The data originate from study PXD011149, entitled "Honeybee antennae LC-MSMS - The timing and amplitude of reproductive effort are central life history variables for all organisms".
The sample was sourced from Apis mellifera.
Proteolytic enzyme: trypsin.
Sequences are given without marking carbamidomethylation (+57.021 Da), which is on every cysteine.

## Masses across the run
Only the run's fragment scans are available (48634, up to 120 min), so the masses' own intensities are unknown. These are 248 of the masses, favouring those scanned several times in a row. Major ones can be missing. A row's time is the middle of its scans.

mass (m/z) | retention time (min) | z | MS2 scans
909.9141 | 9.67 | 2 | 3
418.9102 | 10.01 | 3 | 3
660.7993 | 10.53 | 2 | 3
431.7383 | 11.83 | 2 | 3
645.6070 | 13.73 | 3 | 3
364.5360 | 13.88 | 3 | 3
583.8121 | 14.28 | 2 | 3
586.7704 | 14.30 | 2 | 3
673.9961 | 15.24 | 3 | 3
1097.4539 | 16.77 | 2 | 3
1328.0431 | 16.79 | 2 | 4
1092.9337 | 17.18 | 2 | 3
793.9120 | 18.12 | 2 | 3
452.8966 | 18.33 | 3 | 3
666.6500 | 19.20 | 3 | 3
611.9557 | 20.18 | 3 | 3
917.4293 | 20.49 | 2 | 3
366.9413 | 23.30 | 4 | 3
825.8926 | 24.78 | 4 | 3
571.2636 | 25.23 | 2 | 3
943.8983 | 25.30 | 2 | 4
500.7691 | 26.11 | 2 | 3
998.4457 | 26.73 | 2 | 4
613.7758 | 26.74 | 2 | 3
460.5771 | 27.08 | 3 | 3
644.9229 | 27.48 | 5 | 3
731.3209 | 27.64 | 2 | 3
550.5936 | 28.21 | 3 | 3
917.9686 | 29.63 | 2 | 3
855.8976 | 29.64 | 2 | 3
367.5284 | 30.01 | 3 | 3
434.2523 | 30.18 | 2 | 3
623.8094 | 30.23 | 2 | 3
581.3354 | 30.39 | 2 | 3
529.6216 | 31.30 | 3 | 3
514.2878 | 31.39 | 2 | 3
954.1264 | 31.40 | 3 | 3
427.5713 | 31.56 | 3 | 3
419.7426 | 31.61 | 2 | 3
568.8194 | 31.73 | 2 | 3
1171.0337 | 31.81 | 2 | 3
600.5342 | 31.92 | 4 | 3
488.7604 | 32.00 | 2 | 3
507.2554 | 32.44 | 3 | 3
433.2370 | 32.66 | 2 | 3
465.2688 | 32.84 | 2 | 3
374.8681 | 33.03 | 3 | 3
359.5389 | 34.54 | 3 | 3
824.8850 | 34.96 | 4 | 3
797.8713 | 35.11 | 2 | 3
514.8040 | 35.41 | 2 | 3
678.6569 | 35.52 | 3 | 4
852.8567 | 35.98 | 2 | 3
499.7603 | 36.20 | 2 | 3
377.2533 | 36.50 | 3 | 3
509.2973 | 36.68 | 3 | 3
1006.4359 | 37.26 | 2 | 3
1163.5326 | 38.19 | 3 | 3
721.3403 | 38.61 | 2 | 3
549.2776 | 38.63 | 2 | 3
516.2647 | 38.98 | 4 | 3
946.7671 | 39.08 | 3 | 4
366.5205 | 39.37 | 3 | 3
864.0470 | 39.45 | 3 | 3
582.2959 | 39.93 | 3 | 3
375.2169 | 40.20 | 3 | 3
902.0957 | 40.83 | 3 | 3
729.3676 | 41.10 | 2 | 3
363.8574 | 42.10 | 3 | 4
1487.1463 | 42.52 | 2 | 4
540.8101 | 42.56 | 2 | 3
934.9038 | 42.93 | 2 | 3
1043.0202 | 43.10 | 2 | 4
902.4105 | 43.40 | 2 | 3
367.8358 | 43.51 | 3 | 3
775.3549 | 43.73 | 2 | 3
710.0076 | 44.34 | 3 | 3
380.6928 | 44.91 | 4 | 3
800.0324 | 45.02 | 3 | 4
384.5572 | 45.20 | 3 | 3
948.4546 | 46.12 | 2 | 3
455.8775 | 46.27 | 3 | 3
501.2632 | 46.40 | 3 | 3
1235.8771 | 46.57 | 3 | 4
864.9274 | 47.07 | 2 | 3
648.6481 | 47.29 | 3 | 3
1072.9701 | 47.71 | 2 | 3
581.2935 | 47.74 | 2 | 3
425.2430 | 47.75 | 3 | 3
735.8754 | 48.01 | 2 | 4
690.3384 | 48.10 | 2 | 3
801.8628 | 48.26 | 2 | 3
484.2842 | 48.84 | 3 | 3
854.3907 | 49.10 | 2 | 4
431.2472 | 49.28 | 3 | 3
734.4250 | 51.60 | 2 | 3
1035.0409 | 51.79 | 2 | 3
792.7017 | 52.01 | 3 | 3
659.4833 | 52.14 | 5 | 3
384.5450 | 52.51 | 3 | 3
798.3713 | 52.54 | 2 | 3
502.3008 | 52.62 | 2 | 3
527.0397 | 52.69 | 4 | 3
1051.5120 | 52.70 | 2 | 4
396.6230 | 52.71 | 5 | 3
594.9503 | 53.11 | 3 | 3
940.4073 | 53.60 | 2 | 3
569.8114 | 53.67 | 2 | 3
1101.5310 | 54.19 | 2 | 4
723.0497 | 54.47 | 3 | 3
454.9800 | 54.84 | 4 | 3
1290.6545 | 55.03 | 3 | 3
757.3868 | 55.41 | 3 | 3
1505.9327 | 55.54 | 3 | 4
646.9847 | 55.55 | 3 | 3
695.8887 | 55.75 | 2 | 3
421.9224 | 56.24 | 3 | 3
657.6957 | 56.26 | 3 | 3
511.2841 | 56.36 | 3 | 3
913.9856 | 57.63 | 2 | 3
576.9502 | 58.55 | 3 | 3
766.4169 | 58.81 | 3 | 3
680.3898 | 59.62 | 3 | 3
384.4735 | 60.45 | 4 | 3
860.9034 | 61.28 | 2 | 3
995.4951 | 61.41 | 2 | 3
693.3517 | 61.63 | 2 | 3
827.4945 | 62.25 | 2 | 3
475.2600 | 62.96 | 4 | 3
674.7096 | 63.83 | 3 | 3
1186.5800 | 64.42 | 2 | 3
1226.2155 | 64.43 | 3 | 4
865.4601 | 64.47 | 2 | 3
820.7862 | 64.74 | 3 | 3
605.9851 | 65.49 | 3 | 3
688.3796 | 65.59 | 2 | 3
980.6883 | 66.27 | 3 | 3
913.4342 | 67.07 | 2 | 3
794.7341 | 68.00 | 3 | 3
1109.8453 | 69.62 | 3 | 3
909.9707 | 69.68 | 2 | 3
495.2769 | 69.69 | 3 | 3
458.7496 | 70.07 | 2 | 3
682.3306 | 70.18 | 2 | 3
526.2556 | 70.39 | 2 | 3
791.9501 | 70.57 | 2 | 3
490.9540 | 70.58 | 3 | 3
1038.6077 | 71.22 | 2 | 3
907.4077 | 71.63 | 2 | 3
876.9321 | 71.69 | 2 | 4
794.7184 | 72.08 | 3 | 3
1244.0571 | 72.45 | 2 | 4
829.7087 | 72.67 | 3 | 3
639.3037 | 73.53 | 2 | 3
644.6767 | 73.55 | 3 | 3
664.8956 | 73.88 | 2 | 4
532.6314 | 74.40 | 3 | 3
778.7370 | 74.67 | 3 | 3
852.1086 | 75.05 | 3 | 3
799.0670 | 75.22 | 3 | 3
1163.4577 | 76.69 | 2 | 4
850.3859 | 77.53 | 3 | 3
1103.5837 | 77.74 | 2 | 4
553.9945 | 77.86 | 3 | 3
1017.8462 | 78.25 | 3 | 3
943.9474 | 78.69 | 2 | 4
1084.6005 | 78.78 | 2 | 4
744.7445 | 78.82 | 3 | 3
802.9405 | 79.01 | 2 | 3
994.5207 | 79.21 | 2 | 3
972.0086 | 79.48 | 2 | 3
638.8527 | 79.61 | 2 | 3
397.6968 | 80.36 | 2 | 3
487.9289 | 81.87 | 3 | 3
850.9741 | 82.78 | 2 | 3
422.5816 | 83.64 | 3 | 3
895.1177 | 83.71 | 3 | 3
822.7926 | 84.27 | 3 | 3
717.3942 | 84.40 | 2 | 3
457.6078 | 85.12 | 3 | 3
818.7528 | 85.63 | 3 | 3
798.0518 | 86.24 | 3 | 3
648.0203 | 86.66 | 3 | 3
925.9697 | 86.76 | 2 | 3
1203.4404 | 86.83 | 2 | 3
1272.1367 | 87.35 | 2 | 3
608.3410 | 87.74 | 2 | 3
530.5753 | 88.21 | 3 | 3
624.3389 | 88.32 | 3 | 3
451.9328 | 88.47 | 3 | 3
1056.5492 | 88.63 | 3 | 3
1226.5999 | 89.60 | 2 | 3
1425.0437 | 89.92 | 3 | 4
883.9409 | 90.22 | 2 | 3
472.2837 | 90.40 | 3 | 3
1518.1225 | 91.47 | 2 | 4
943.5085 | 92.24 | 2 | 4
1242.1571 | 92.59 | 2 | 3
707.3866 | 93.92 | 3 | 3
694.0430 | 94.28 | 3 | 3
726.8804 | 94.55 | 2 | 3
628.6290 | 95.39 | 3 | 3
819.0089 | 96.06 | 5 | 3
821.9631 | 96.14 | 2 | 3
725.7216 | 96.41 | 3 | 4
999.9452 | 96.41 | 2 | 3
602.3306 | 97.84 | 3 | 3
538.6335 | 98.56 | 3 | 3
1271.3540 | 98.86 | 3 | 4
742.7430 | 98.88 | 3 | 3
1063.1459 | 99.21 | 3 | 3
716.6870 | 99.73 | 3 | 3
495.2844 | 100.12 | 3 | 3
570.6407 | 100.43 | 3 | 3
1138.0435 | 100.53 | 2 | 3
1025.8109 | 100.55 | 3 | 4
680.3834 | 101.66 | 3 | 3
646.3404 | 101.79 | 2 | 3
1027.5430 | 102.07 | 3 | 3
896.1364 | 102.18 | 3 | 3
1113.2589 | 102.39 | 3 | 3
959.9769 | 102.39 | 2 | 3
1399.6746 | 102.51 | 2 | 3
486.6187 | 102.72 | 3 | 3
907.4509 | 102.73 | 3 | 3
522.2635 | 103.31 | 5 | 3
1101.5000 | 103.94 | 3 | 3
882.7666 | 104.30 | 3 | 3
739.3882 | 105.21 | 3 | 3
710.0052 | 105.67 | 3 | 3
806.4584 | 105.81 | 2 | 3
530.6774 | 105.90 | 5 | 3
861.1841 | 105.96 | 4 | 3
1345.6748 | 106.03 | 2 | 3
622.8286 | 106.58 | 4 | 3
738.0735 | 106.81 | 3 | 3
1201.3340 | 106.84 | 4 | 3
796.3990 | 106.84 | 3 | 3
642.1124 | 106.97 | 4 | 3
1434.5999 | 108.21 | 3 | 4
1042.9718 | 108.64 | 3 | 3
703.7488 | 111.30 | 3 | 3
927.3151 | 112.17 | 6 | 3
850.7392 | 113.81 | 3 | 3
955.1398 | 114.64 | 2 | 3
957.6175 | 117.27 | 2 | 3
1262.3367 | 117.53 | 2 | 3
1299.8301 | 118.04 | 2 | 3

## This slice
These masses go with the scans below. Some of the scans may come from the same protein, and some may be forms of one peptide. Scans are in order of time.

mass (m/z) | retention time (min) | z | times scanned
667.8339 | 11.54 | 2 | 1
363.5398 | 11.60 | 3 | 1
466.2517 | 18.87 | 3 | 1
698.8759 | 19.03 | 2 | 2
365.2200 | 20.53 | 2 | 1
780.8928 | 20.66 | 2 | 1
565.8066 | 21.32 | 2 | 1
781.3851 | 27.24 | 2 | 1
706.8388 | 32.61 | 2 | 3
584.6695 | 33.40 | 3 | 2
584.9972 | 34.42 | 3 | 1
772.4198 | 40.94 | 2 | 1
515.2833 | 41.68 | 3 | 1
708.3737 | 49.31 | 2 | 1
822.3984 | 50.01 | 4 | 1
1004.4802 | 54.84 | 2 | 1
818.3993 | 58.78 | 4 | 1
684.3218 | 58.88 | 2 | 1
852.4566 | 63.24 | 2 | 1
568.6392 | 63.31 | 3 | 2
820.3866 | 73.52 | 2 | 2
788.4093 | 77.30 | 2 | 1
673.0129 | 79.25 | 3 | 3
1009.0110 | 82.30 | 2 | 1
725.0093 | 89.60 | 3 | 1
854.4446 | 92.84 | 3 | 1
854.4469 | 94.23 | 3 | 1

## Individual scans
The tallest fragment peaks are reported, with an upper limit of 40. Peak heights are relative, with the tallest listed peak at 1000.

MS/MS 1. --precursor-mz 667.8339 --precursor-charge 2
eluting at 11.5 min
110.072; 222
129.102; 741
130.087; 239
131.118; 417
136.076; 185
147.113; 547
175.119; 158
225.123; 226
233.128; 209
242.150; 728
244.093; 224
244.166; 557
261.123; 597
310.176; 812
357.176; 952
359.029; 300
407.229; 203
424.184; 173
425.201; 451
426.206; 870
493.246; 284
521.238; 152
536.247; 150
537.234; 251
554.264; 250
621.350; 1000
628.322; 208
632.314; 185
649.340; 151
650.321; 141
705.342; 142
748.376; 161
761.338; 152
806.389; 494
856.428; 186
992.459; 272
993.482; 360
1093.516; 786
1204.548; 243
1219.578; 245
Peptide matches:
1. IQTWTEKDGEK 99%
Annotated peaks:
147.113 y1
705.342 y6
806.389 y7
992.459 y8
1093.516 y9
242.150 b2
129.102 y1-H2O
130.087 y1-NH3
1204.548 y10-NH3
225.123 b2-NH3

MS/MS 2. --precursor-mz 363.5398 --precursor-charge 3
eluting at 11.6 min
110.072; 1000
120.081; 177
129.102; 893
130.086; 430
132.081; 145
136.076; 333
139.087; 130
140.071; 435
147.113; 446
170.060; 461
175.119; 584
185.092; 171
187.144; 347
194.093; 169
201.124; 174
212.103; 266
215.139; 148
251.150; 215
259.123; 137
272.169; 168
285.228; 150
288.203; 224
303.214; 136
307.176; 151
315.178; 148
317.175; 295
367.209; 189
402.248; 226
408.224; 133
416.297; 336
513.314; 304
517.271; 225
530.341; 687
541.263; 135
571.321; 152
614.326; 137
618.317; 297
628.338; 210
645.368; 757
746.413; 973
Peptide matches:
1. QTLTDNLRK 99%
Annotated peaks:
147.113 y1
303.214 y2
416.297 y3
530.341 y4
645.368 y5
746.413 y6
129.102 y1-H2O
130.086 y1-NH3
513.314 y4-NH3
628.338 y5-NH3
212.103 b2-H2O
541.263 b5-H2O

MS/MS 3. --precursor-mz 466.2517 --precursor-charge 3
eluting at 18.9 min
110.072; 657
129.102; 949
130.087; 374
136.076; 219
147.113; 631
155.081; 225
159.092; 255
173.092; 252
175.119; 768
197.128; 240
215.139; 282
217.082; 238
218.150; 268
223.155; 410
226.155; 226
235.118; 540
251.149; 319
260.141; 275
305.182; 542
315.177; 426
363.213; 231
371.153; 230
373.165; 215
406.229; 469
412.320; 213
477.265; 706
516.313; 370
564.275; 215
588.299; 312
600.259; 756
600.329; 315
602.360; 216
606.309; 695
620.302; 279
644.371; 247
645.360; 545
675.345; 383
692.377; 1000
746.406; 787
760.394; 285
Peptide matches:
1. KPHITDVEATSAK 99%
Annotated peaks:
147.113 y1
218.150 y2
305.182 y3
406.229 y4
477.265 y5
606.309 y6
226.155 b2
363.213 b3
692.377 b6
129.102 y1-H2O
130.087 y1-NH3
588.299 y6-H2O
675.345 b6-NH3
564.275 int(PHITD)
110.072 immonium H

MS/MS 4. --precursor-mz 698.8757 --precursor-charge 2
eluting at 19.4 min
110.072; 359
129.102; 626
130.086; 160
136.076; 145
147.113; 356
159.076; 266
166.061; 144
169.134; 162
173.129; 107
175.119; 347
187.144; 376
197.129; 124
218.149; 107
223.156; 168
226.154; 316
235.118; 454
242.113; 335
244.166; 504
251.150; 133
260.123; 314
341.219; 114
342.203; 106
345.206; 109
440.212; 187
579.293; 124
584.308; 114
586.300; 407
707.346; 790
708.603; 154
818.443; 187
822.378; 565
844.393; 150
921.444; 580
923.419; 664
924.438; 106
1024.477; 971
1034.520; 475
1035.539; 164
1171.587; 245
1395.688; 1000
Same neutral mass as scan 3, at another charge. Recurring here: scan 3's b2, y1 and y2.
Peptide matches:
1. KPHITDVEATSAK 90%
Annotated peaks:
147.113 y1
218.149 y2
921.444 y9
1034.520 y10
1171.587 y11
586.300 y11++
226.154 b2
129.102 y1-H2O
130.086 y1-NH3
345.206 b3-H2O
242.113 int(ATS-H2O)
260.123 int(ATS)
110.072 immonium H

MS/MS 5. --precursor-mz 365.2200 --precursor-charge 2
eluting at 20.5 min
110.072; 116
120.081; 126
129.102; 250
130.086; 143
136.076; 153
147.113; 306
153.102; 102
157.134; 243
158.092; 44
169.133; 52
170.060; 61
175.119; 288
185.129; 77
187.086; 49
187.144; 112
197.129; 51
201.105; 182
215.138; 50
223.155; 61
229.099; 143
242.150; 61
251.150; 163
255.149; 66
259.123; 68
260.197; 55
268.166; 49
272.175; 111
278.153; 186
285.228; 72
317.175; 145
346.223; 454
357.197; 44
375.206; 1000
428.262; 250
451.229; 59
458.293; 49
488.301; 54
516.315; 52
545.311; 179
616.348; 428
Peptide matches:
1. LAGLPMK 99%
Annotated peaks:
147.113 y1
278.153 y2
375.206 y3
545.311 y5
616.348 y6
185.129 b2
242.150 b3
129.102 y1-H2O
130.086 y1-NH3
357.197 y3-H2O
157.134 a2
201.105 int(PM-CO)
229.099 int(PM)
268.166 int(GLP)

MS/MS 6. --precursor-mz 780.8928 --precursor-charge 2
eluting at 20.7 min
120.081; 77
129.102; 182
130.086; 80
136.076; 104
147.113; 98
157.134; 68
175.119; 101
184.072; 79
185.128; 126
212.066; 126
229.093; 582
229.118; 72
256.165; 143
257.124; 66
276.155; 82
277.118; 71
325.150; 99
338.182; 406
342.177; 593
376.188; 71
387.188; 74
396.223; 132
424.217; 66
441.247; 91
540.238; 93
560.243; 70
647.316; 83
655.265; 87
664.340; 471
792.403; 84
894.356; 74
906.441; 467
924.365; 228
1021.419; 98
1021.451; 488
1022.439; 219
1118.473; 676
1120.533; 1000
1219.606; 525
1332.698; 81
Peptide matches:
1. NNLVVDNQPTYQR 99%
Annotated peaks:
175.119 y1
664.340 y5
792.403 y6
906.441 y7
1120.533 y9
1219.606 y10
1332.698 y11
229.093 b2
342.177 b3
441.247 b4
647.316 y5-NH3
212.066 b2-NH3
325.150 b3-NH3
424.217 b4-NH3
136.076 immonium Y

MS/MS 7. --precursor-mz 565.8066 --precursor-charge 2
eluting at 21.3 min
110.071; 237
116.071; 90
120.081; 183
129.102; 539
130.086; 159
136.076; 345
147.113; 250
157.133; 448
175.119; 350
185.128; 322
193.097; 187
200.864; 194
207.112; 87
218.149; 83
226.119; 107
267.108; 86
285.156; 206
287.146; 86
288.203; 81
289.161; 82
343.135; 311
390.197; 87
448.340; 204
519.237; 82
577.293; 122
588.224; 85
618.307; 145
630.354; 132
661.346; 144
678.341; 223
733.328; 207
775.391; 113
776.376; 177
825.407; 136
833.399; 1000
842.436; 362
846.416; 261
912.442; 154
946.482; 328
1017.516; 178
Peptide matches:
1. LALGDNSDVVK 99%
Annotated peaks:
147.113 y1
661.346 y6
776.376 y7
833.399 y8
946.482 y9
1017.516 y10
185.128 b2
129.102 y1-H2O
130.086 y1-NH3
157.133 a2
Probably co-isolated: NGIIDVENEK, charge 2, m/z 565.79; its peaks: b3 285.156, y3 390.197, y4 519.237, y5 618.307, y7 846.416

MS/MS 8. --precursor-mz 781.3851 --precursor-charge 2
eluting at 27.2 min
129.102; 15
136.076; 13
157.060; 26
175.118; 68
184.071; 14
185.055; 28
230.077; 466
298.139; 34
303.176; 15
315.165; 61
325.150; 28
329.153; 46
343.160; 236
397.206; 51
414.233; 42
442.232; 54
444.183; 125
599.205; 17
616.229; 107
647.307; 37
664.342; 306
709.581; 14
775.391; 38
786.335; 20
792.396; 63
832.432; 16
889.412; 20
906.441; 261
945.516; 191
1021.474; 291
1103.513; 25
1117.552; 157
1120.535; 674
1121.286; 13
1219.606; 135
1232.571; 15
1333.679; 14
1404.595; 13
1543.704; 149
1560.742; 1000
Against scan 6, this peptide measures about 0.98 Da heavier. Recurring here: scan 6's y1, y5, y6, y7, y9 and y10. Shifted by that mass: scan 6's b2 to 230.077, b3 to 343.160, b4 to 442.232.
Peptide matches:
1. NN(deam)LVVDNQPTYQR 65%
2. N(deam)NLVVDNQPTYQR 35%
The fragments leave the site open.
Annotated peaks (first sequence):
175.118 y1
303.176 y2
664.342 y5
792.396 y6
906.441 y7
1021.474 y8
1120.535 y9
1219.606 y10
230.077 b2
343.160 b3
442.232 b4
889.412 y7-NH3
1103.513 y9-NH3
325.150 b3-H2O
315.165 a3
414.233 a4
136.076 immonium Y

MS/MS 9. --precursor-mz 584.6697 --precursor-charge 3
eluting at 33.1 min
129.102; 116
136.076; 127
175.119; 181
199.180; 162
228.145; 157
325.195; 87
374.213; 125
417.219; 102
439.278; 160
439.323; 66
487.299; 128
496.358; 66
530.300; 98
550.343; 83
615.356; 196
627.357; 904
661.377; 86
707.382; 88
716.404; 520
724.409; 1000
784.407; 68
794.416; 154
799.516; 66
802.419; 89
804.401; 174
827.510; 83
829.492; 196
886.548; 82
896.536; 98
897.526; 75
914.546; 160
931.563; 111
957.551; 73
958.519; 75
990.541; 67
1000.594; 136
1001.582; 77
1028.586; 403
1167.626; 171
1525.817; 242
Peptide matches:
1. IIIRPAYSNPPINGAR 99%
Annotated peaks:
175.119 y1
417.219 y4
530.300 y5
627.357 y6
724.409 y7
1525.817 y14
496.358 b4
827.510 b7
914.546 b8
1028.586 b9
707.382 y7-NH3
896.536 b8-H2O
897.526 b8-NH3
716.404 b13-H2O++
199.180 a2
799.516 a7
886.548 a8
1000.594 a9
136.076 immonium Y
Probably co-isolated: RAPPKEDQLTQIAQR, charge 3, m/z 584.32; its peaks: b2 228.145, b3 325.195, y3 374.213, y4 487.299, b5 550.343, y5 615.356, b7 794.416, y7 829.492, y8 957.551

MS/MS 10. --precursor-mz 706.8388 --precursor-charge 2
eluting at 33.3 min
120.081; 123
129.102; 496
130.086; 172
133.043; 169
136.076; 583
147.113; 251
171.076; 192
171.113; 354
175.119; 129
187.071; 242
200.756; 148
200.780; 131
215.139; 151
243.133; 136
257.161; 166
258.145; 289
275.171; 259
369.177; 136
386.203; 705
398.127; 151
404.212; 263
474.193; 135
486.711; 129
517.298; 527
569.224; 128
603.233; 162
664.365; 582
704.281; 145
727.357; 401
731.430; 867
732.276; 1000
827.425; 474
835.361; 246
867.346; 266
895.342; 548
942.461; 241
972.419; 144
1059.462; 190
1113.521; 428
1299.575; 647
Peptide matches:
1. IGEGNDYFIEQK 99%
Annotated peaks:
147.113 y1
275.171 y2
404.212 y3
517.298 y4
664.365 y5
827.425 y6
942.461 y7
1113.521 y9
1299.575 y11
171.113 b2
129.102 y1-H2O
130.086 y1-NH3
257.161 y2-H2O
258.145 y2-NH3
386.203 y3-H2O
569.224 b6-NH3
732.276 b7-NH3
187.071 int(GE)
215.139 int(IE-CO)
243.133 int(IE)
120.081 immonium F
136.076 immonium Y

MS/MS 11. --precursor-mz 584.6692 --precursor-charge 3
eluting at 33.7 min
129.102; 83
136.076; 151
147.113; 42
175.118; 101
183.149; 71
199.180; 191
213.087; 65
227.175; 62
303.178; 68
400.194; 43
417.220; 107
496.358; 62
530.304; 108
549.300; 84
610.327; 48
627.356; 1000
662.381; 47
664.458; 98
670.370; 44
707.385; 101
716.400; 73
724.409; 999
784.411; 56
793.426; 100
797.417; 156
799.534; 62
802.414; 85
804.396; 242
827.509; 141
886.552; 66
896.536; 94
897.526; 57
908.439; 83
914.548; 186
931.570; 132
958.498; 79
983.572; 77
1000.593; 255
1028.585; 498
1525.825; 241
The same precursor as scan 9. Recurring here: scan 9's b8, b9, y1, y4, y5, y6, y7 and y14.
Peptide matches:
1. IIIRPAYSNPPINGAR 99%
Annotated peaks:
175.118 y1
303.178 y3
417.220 y4
530.304 y5
627.356 y6
724.409 y7
1525.825 y14
227.175 b2
496.358 b4
827.509 b7
914.548 b8
1028.585 b9
400.194 y4-NH3
610.327 y6-NH3
707.385 y7-NH3
896.536 b8-H2O
897.526 b8-NH3
716.400 b13-H2O++
199.180 a2
886.552 a8
1000.593 a9
136.076 immonium Y

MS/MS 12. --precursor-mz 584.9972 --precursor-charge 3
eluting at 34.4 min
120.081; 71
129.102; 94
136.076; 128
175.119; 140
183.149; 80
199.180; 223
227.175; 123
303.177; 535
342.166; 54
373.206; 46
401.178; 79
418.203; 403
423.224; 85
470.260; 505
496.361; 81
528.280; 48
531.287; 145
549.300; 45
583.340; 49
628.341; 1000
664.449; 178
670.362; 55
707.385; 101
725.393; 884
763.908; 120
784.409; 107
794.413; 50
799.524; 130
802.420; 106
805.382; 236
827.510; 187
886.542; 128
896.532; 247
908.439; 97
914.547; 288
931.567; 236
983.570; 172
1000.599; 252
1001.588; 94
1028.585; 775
Compared with scan 9, this peptide measures about 0.98 Da heavier. The peaks in common include scan 9's b4, b7, b8, b9 and y1. Moved by the same mass: scan 9's y4 to 418.203, y5 to 531.287, y6 to 628.341, y7 to 725.393.
Peptide matches:
1. IIIRPAYSNPPIN(deam)GAR 99%
Annotated peaks:
175.119 y1
303.177 y3
418.203 y4
531.287 y5
628.341 y6
725.393 y7
763.908 y14++
227.175 b2
496.361 b4
664.449 b6
827.510 b7
914.547 b8
1028.585 b9
401.178 y4-NH3
896.532 b8-H2O
199.180 a2
1000.599 a9
423.224 int(PPIN(deam))
136.076 immonium Y

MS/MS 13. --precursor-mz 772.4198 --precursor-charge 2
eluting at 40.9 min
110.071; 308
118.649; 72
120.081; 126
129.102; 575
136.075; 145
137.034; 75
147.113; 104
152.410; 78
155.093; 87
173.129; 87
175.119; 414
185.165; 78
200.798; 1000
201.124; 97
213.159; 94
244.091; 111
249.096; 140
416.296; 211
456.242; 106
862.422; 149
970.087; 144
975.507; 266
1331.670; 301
Peptide matches:
1. IVNEILEDSDLRK 99%
Annotated peaks:
147.113 y1
416.296 y3
862.422 y7
975.507 y8
1331.670 y11
213.159 b2
456.242 b4
129.102 y1-H2O
185.165 a2

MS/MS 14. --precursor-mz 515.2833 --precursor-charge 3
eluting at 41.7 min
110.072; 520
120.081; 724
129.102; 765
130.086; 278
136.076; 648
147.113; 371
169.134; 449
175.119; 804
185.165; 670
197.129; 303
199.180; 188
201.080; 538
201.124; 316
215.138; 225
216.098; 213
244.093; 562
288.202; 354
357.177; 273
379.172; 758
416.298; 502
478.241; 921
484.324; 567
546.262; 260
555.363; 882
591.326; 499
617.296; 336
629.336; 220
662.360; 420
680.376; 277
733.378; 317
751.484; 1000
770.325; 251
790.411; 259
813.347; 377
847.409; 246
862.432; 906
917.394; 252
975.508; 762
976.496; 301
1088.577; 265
Same neutral mass as scan 13, in a different charge state. Recurring here: scan 13's y1, y3, y7 and y8.
Peptide matches:
1. IVNEILEDSDLRK 99%
Annotated peaks:
147.113 y1
416.298 y3
733.378 y6
862.432 y7
975.508 y8
1088.577 y9
129.102 y1-H2O
130.086 y1-NH3
185.165 a2
357.177 int(NEI)

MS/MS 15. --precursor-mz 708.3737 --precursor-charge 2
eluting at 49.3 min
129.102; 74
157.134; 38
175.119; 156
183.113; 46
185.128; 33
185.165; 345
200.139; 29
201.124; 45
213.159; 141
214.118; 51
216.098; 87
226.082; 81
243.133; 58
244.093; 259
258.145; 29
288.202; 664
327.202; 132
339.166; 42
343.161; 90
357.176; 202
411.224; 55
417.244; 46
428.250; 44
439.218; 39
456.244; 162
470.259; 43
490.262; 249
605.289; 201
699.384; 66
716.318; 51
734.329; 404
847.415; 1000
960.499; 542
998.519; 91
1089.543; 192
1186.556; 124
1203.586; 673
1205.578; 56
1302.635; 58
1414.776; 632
Against scan 13, this peptide measures about 128.09 Da lighter. Recurring here: scan 13's b2 and b4. Shifted by that mass: scan 13's y3 to 288.202 (y2 here), y7 to 734.329 (y6 here), y8 to 847.415 (y7 here), y11 to 1203.586 (y10 here).
Peptide matches:
1. IVNEILEDSDLR 99%
Annotated peaks:
175.119 y1
288.202 y2
490.262 y4
605.289 y5
734.329 y6
847.415 y7
960.499 y8
1089.543 y9
1203.586 y10
213.159 b2
327.202 b3
456.244 b4
716.318 y6-H2O
1186.556 y10-NH3
439.218 b4-NH3
185.165 a2
428.250 a4
214.118 int(VN)
216.098 int(NE-CO)
226.082 int(NE-H2O)
243.133 int(EI)
244.093 int(NE)
339.166 int(NEI-H2O)
343.161 int(VNE)
357.176 int(NEI)
470.259 int(NEIL)

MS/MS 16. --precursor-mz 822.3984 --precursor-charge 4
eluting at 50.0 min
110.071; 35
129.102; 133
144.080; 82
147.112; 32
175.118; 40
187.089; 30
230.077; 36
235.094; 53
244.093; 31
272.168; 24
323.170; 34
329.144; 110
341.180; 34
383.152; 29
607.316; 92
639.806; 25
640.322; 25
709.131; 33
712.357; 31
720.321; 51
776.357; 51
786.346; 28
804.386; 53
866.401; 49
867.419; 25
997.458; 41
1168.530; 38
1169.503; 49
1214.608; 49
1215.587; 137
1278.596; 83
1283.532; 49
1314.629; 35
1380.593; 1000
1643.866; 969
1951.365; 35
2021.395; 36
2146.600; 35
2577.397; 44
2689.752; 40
Peptide matches:
1. IGTSLPSPHSDVCTTLQDVPYKNPDNVM(ox)GK 60%
2. something else 40%
Annotated peaks:
147.112 y1
776.357 y7
1278.596 y11
639.806 y11++
867.419 y15++
129.102 y1-H2O
712.357 y7-CH4SO
1214.608 y11-CH4SO
341.180 b4-H2O
110.071 immonium H

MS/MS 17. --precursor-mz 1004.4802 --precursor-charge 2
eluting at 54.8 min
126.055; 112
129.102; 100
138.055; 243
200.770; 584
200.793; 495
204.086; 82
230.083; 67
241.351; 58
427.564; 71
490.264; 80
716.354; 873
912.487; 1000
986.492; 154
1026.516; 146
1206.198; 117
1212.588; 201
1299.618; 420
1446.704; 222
Peptide matches:
1. SSTSAQFSWNPVPEESVR 90%
Annotated peaks:
490.264 y4
716.354 y6
912.487 y8
1026.516 y9
1212.588 y10
1299.618 y11
1446.704 y12

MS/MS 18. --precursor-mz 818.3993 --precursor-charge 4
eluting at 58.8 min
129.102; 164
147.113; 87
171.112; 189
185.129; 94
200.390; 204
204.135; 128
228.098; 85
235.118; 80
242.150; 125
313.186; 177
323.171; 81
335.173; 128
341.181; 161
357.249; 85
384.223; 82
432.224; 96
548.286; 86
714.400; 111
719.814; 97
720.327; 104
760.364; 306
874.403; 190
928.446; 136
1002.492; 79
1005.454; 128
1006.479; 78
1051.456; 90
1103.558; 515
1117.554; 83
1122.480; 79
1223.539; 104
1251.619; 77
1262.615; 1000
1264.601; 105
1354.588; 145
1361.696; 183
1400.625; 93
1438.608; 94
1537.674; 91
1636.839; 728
Peptide matches:
1. IGTSLPSPHSDVCTTLQDVPYKNPDNVMGK 90%
Annotated peaks:
147.113 y1
204.135 y2
335.173 y3
548.286 y5
760.364 y7
874.403 y8
1002.492 y9
1262.615 y11
1361.696 y12
171.112 b2
129.102 y1-H2O
341.181 b4-H2O

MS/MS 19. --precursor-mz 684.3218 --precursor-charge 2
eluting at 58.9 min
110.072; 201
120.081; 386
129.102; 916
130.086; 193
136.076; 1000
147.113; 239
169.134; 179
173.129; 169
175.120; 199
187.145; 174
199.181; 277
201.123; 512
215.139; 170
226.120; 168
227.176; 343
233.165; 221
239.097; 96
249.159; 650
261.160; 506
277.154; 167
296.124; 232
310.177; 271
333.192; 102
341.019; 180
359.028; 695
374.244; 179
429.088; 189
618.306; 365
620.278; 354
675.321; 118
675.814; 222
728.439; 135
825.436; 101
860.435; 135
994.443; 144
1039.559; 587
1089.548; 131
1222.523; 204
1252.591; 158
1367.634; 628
Peptide matches: unidentified

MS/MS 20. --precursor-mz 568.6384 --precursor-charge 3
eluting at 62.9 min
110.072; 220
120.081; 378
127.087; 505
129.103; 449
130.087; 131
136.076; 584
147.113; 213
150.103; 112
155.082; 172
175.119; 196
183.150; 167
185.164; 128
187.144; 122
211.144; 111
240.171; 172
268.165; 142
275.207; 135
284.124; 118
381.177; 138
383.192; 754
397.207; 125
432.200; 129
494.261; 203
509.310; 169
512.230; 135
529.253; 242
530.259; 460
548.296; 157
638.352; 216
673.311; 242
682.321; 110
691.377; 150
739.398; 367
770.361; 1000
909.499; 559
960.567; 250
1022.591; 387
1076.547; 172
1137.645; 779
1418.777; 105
Peptide matches:
1. MGPPDAILGLTEAYKK 99%
Annotated peaks:
147.113 y1
275.207 y2
509.310 y4
638.352 y5
739.398 y6
909.499 y8
1022.591 y9
1418.777 y13
682.321 b7
129.103 y1-H2O
130.087 y1-NH3
284.124 int(PDA)
381.177 int(PPDA)
397.207 int(PDAI)
494.261 int(PPDAI)
136.076 immonium Y

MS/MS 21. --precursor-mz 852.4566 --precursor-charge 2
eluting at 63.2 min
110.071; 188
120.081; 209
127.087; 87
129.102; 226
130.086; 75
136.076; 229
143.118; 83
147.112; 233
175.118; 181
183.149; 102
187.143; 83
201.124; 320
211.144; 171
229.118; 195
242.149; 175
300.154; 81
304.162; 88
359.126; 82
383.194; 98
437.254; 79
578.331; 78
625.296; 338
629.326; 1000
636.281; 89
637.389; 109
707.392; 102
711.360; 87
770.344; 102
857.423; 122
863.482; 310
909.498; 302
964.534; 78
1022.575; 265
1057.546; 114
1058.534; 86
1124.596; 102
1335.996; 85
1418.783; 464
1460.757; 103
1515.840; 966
The same neutral mass as scan 20, in a different charge state and at about the same time. The peaks in common include that scan's y1, y8, y9 and y13.
Peptide matches:
1. MGPPDAILGLTEAYKK 90%
Annotated peaks:
147.112 y1
909.498 y8
1022.575 y9
1418.783 y13
1515.840 y14
129.102 y1-H2O
130.086 y1-NH3
300.154 int(DAI)
136.076 immonium Y

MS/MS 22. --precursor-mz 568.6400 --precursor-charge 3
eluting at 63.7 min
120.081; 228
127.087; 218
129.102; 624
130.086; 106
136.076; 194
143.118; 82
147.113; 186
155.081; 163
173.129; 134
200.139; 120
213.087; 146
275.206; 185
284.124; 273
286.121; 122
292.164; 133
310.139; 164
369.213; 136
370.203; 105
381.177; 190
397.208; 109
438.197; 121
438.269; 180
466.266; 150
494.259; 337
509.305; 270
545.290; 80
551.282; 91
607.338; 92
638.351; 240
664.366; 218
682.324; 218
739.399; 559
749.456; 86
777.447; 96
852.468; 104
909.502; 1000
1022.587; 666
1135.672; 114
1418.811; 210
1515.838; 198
Same neutral mass as scan 21, at another charge and at about the same time. Recurring here: that scan's y1, y8, y9 and y14.
Peptide matches:
1. MGPPDAILGLTEAYKK 99%
Annotated peaks:
147.113 y1
275.206 y2
438.269 y3
509.305 y4
638.351 y5
739.399 y6
370.203 y6++
909.502 y8
1022.587 y9
1135.672 y10
1515.838 y14
286.121 b3
682.324 b7
129.102 y1-H2O
130.086 y1-NH3
127.087 int(GP-CO)
155.081 int(GP)
213.087 int(PD)
284.124 int(PDA)
292.164 int(YK)
310.139 int(PPD)
381.177 int(PPDA)
397.208 int(PDAI)
494.259 int(PPDAI)
136.076 immonium Y

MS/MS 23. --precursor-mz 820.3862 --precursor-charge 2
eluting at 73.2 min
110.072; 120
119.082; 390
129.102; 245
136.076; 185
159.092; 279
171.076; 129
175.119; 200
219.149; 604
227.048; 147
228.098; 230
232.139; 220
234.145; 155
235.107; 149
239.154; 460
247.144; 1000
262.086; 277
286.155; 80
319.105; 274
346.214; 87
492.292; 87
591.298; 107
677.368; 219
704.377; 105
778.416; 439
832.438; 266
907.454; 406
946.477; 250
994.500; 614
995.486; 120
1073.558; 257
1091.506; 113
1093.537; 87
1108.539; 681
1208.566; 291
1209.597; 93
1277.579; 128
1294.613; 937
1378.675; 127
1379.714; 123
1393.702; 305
Peptide matches:
1. TCGLDFNGALEDLSK 99%
Annotated peaks:
234.145 y2
591.298 y5
704.377 y6
832.438 y8
946.477 y9
1093.537 y10
1208.566 y11
1378.675 y13
262.086 b2
319.105 b3
129.102 y1-H2O

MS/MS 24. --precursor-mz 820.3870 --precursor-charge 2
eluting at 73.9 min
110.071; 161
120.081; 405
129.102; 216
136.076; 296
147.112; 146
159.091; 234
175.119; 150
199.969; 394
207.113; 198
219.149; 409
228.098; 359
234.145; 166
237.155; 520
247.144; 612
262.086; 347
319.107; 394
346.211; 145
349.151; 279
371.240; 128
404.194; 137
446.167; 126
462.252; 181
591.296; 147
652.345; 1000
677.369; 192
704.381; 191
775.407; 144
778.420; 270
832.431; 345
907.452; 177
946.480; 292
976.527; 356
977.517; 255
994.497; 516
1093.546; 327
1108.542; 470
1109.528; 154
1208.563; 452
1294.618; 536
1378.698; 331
The same precursor as scan 23. Recurring here: that scan's y2, y5, y6, y8, y9, y10, y11 and y13.
Peptide matches:
1. TCGLDFNGALEDLSK 99%
Annotated peaks:
147.112 y1
234.145 y2
462.252 y4
591.296 y5
704.381 y6
775.407 y7
832.431 y8
946.480 y9
1093.546 y10
1208.563 y11
1378.698 y13
262.086 b2
319.107 b3
129.102 y1-H2O
446.167 int(CGLD)
120.081 immonium F

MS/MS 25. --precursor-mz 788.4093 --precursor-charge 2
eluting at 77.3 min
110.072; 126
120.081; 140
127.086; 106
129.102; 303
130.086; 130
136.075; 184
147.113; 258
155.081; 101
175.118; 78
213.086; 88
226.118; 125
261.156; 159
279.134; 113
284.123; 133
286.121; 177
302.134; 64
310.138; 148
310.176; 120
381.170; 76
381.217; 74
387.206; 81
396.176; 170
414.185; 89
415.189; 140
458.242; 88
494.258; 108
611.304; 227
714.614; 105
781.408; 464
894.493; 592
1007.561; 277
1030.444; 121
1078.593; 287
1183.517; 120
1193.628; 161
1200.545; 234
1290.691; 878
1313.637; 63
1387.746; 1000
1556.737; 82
Against scan 20, the neutral mass is about 128.09 Da lighter. The peaks in common include that scan's y1. Moved by the same mass: scan 20's y4 to 381.217 (y3 here), y6 to 611.304 (y5 here), y8 to 781.408 (y7 here), y9 to 894.493 (y8 here), y13 to 1290.691 (y12 here).
Peptide matches:
1. MGPPDAILGLTEAYK 99%
Annotated peaks:
147.113 y1
310.176 y2
381.217 y3
611.304 y5
781.408 y7
894.493 y8
1290.691 y12
1387.746 y13
286.121 b3
129.102 y1-H2O
130.086 y1-NH3
127.086 int(GP-CO)
155.081 int(GP)
213.086 int(PD)
284.123 int(PDA)
302.134 int(TEA)
310.138 int(PPD)
494.258 int(PPDAI)
136.075 immonium Y

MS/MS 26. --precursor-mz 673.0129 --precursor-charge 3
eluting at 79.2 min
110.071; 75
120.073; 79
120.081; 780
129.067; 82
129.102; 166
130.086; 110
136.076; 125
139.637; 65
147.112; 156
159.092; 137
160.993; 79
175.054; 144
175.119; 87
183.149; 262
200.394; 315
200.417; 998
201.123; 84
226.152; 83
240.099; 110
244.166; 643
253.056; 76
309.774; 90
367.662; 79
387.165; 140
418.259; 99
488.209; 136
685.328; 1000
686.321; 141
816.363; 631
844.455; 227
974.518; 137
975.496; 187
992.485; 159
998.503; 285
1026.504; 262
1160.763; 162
Peptide matches:
1. TSQRPDMPLFTWEAIPK 90%
Annotated peaks:
147.112 y1
244.166 y2
844.455 y7
685.328 b6
816.363 b7
1026.504 b9
129.102 y1-H2O
130.086 y1-NH3
998.503 a9
387.165 int(WEA)
120.081 immonium F
159.092 immonium W

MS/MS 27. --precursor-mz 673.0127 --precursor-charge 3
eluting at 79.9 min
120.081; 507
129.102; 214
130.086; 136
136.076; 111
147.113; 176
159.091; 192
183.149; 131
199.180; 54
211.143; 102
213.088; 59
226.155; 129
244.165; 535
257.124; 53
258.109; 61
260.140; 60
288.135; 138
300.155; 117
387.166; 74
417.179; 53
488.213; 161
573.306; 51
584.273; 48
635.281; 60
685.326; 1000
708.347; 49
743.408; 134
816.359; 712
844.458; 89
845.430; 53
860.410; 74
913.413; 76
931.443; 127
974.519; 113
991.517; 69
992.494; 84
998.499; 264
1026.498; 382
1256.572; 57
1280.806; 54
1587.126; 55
Same precursor as scan 26. Recurring here: that scan's b6, b7, b9, y1, y2 and y7.
Peptide matches:
1. TSQRPDMPLFTWEAIPK 99%
Annotated peaks:
147.113 y1
244.165 y2
743.408 y6
844.458 y7
991.517 y8
685.326 b6
816.359 b7
913.413 b8
1026.498 b9
129.102 y1-H2O
130.086 y1-NH3
226.155 y2-H2O
183.149 int(PL-CO)
211.143 int(PL)
213.088 int(PD)
260.140 int(TW-CO)
288.135 int(TW)
387.166 int(WEA)
417.179 int(TWE)
488.213 int(TWEA)
120.081 immonium F
159.091 immonium W

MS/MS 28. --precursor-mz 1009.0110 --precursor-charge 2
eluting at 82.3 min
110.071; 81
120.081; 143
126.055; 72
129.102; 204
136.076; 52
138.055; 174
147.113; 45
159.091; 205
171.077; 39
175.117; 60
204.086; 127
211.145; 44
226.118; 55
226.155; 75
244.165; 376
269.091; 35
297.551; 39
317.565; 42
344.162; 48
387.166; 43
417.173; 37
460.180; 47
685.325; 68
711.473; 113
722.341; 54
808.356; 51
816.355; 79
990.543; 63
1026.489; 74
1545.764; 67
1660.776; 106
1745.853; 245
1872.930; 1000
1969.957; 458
Same neutral mass as scan 27, at another charge, but 2 min later. Recurring here: scan 27's b6, b7, b9, y1 and y2.
Peptide matches:
1. TSQRPDMPLFTWEAIPK 90%
Annotated peaks:
147.113 y1
244.165 y2
685.325 b6
816.355 b7
1026.489 b9
1660.776 b14
129.102 y1-H2O
226.155 y2-H2O
171.077 b2-H2O
722.341 b12-NH3++
387.166 int(WEA)
417.173 int(TWE)
120.081 immonium F
159.091 immonium W

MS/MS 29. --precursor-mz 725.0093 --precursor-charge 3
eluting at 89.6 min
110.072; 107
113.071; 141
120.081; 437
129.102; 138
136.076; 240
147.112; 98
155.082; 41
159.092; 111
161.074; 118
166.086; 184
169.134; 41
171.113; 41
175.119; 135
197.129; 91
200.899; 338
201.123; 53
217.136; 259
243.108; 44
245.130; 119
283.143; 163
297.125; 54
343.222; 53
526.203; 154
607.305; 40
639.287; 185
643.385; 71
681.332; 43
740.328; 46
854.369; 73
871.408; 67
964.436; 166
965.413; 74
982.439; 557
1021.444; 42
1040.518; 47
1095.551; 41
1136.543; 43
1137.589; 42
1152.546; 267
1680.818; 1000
Peptide matches:
1. DWSHITNQIGM(ox)FCFTGLK isolated at M+2 90%
Annotated peaks:
147.112 y1
526.203 b4
639.287 b5
740.328 b6
854.369 b7
982.439 b8
1152.546 b10
129.102 y1-H2O
201.123 y4-NH3++
964.436 b8-H2O
965.413 b8-NH3
110.072 immonium H
120.081 immonium F
159.092 immonium W

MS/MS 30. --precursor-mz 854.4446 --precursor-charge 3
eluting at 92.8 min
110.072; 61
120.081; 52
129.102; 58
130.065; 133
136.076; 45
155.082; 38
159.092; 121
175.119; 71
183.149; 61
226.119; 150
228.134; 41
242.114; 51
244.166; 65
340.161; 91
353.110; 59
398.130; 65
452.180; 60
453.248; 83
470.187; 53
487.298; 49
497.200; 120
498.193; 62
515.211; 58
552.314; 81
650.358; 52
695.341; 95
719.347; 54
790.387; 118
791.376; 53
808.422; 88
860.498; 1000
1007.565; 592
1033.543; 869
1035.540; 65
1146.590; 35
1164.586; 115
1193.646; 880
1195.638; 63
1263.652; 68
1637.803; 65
Peptide matches:
1. GTTPQNLVISWTVMPQIEHNAPK 90%
Annotated peaks:
244.166 y2
695.341 y6
808.422 y7
1033.543 y9
1164.586 y10
1263.652 y11
1637.803 y14
129.102 y1-H2O
242.114 b3-H2O
340.161 int(PQN)
453.248 int(PQNL)
552.314 int(PQNLV)
719.347 int(PQIEHN)
110.072 immonium H
159.092 immonium W
Probably co-isolated: EGDNVWFPIYAIQR, charge 2, m/z 854.43; its peaks: y1 175.119, y4 487.298, b5 515.211, y5 650.358, y7 860.498, y8 1007.565, y9 1193.646

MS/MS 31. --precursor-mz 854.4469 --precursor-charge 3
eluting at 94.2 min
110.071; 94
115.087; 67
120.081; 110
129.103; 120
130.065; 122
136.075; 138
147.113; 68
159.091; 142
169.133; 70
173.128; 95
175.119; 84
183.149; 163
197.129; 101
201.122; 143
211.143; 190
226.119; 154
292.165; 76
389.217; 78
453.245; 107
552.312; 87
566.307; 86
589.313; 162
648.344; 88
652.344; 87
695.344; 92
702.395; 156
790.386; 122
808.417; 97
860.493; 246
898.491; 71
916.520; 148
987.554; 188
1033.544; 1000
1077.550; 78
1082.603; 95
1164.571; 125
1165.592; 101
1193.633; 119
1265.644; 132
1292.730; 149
Same precursor as scan 30. Shared peaks include that scan's y6, y7, y9 and y10.
Peptide matches:
1. GTTPQNLVISWTVMPQIEHNAPK 90%
Annotated peaks:
147.113 y1
566.307 y5
695.344 y6
808.417 y7
1033.544 y9
1164.571 y10
129.103 y1-H2O
1193.633 y21-NH3++
453.245 int(PQNL)
552.312 int(PQNLV)
110.071 immonium H
159.091 immonium W

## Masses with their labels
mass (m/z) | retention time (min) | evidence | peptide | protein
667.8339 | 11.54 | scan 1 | IQTWTEKDGEK | Neuroglian isoform X1 (A0A7M7MKH7)
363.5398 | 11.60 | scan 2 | QTLTDNLRK | Aspartate aminotransferase (A0A7M7R6C8)
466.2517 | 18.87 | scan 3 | KPHITDVEATSAK | Neuroglian isoform X1 (A0A7M7MKH7)
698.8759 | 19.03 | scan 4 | KPHITDVEATSAK | Neuroglian isoform X1 (A0A7M7MKH7)
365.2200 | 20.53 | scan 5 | LAGLPMK | Aspartate aminotransferase (A0A7M7R6C8)
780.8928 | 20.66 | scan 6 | NNLVVDNQPTYQR | Neuroglian isoform X1 (A0A7M7MKH7)
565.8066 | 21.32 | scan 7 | LALGDNSDVVK | Aspartate aminotransferase (A0A7M7R6C8)
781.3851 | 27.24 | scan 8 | NN(deam)LVVDNQPTYQR (site uncertain) | Neuroglian isoform X1 (A0A7M7MKH7)
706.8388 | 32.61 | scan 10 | IGEGNDYFIEQK | Neuroglian isoform X1 (A0A7M7MKH7)
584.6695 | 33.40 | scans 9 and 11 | IIIRPAYSNPPINGAR | Aspartate aminotransferase (A0A7M7R6C8)
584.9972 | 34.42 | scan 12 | IIIRPAYSNPPIN(deam)GAR | Aspartate aminotransferase (A0A7M7R6C8)
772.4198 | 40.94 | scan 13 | IVNEILEDSDLRK | Aspartate aminotransferase (A0A7M7R6C8)
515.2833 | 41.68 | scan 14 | IVNEILEDSDLRK | Aspartate aminotransferase (A0A7M7R6C8)
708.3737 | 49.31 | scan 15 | IVNEILEDSDLR | Aspartate aminotransferase (A0A7M7R6C8)
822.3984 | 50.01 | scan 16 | IGTSLPSPHSDVCTTLQDVPYKNPDNVM(ox)GK (uncertain) | Neuroglian isoform X1 (A0A7M7MKH7), if the peptide is right
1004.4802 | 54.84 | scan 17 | SSTSAQFSWNPVPEESVR | Neuroglian isoform X1 (A0A7M7MKH7)
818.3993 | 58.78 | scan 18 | IGTSLPSPHSDVCTTLQDVPYKNPDNVMGK | Neuroglian isoform X1 (A0A7M7MKH7)
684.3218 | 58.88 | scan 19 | no label | -
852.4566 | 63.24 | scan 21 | MGPPDAILGLTEAYKK | Aspartate aminotransferase (A0A7M7R6C8)
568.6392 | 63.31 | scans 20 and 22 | MGPPDAILGLTEAYKK | Aspartate aminotransferase (A0A7M7R6C8)
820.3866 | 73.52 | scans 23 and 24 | TCGLDFNGALEDLSK | Aspartate aminotransferase (A0A7M7R6C8)
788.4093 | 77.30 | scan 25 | MGPPDAILGLTEAYK | Aspartate aminotransferase (A0A7M7R6C8)
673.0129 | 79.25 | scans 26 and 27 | TSQRPDMPLFTWEAIPK | Neuroglian isoform X1 (A0A7M7MKH7)
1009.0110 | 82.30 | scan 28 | TSQRPDMPLFTWEAIPK | Neuroglian isoform X1 (A0A7M7MKH7)
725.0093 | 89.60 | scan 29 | DWSHITNQIGM(ox)FCFTGLK isolated at M+2 | Aspartate aminotransferase (A0A7M7R6C8)
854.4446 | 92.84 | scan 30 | GTTPQNLVISWTVMPQIEHNAPK | Neuroglian isoform X1 (A0A7M7MKH7)
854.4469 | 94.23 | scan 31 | GTTPQNLVISWTVMPQIEHNAPK | Neuroglian isoform X1 (A0A7M7MKH7)

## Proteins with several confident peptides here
- Scans 1, 3, 4, 6, 8, 10, 17, 18, 26, 27, 28, 30 and 31: 8 peptides of Neuroglian isoform X1 (411829, A0A7M7MKH7). These scans cover residues 688-740, 767-779, 823-840, 848-858, 964-976, 996-1007 and 1010-1026 of its 1251 residues. Scan 16 may belong here too.
- Scans 2, 5, 7, 9, 11, 12, 13, 14, 15, 20, 21, 22, 23, 24, 25 and 29: 10 peptides of Aspartate aminotransferase (412675, A0A7M7R6C8). These scans cover residues 37-52, 111-121, 170-176, 185-199, 309-337, 355-363 and 369-386 of its 429 residues.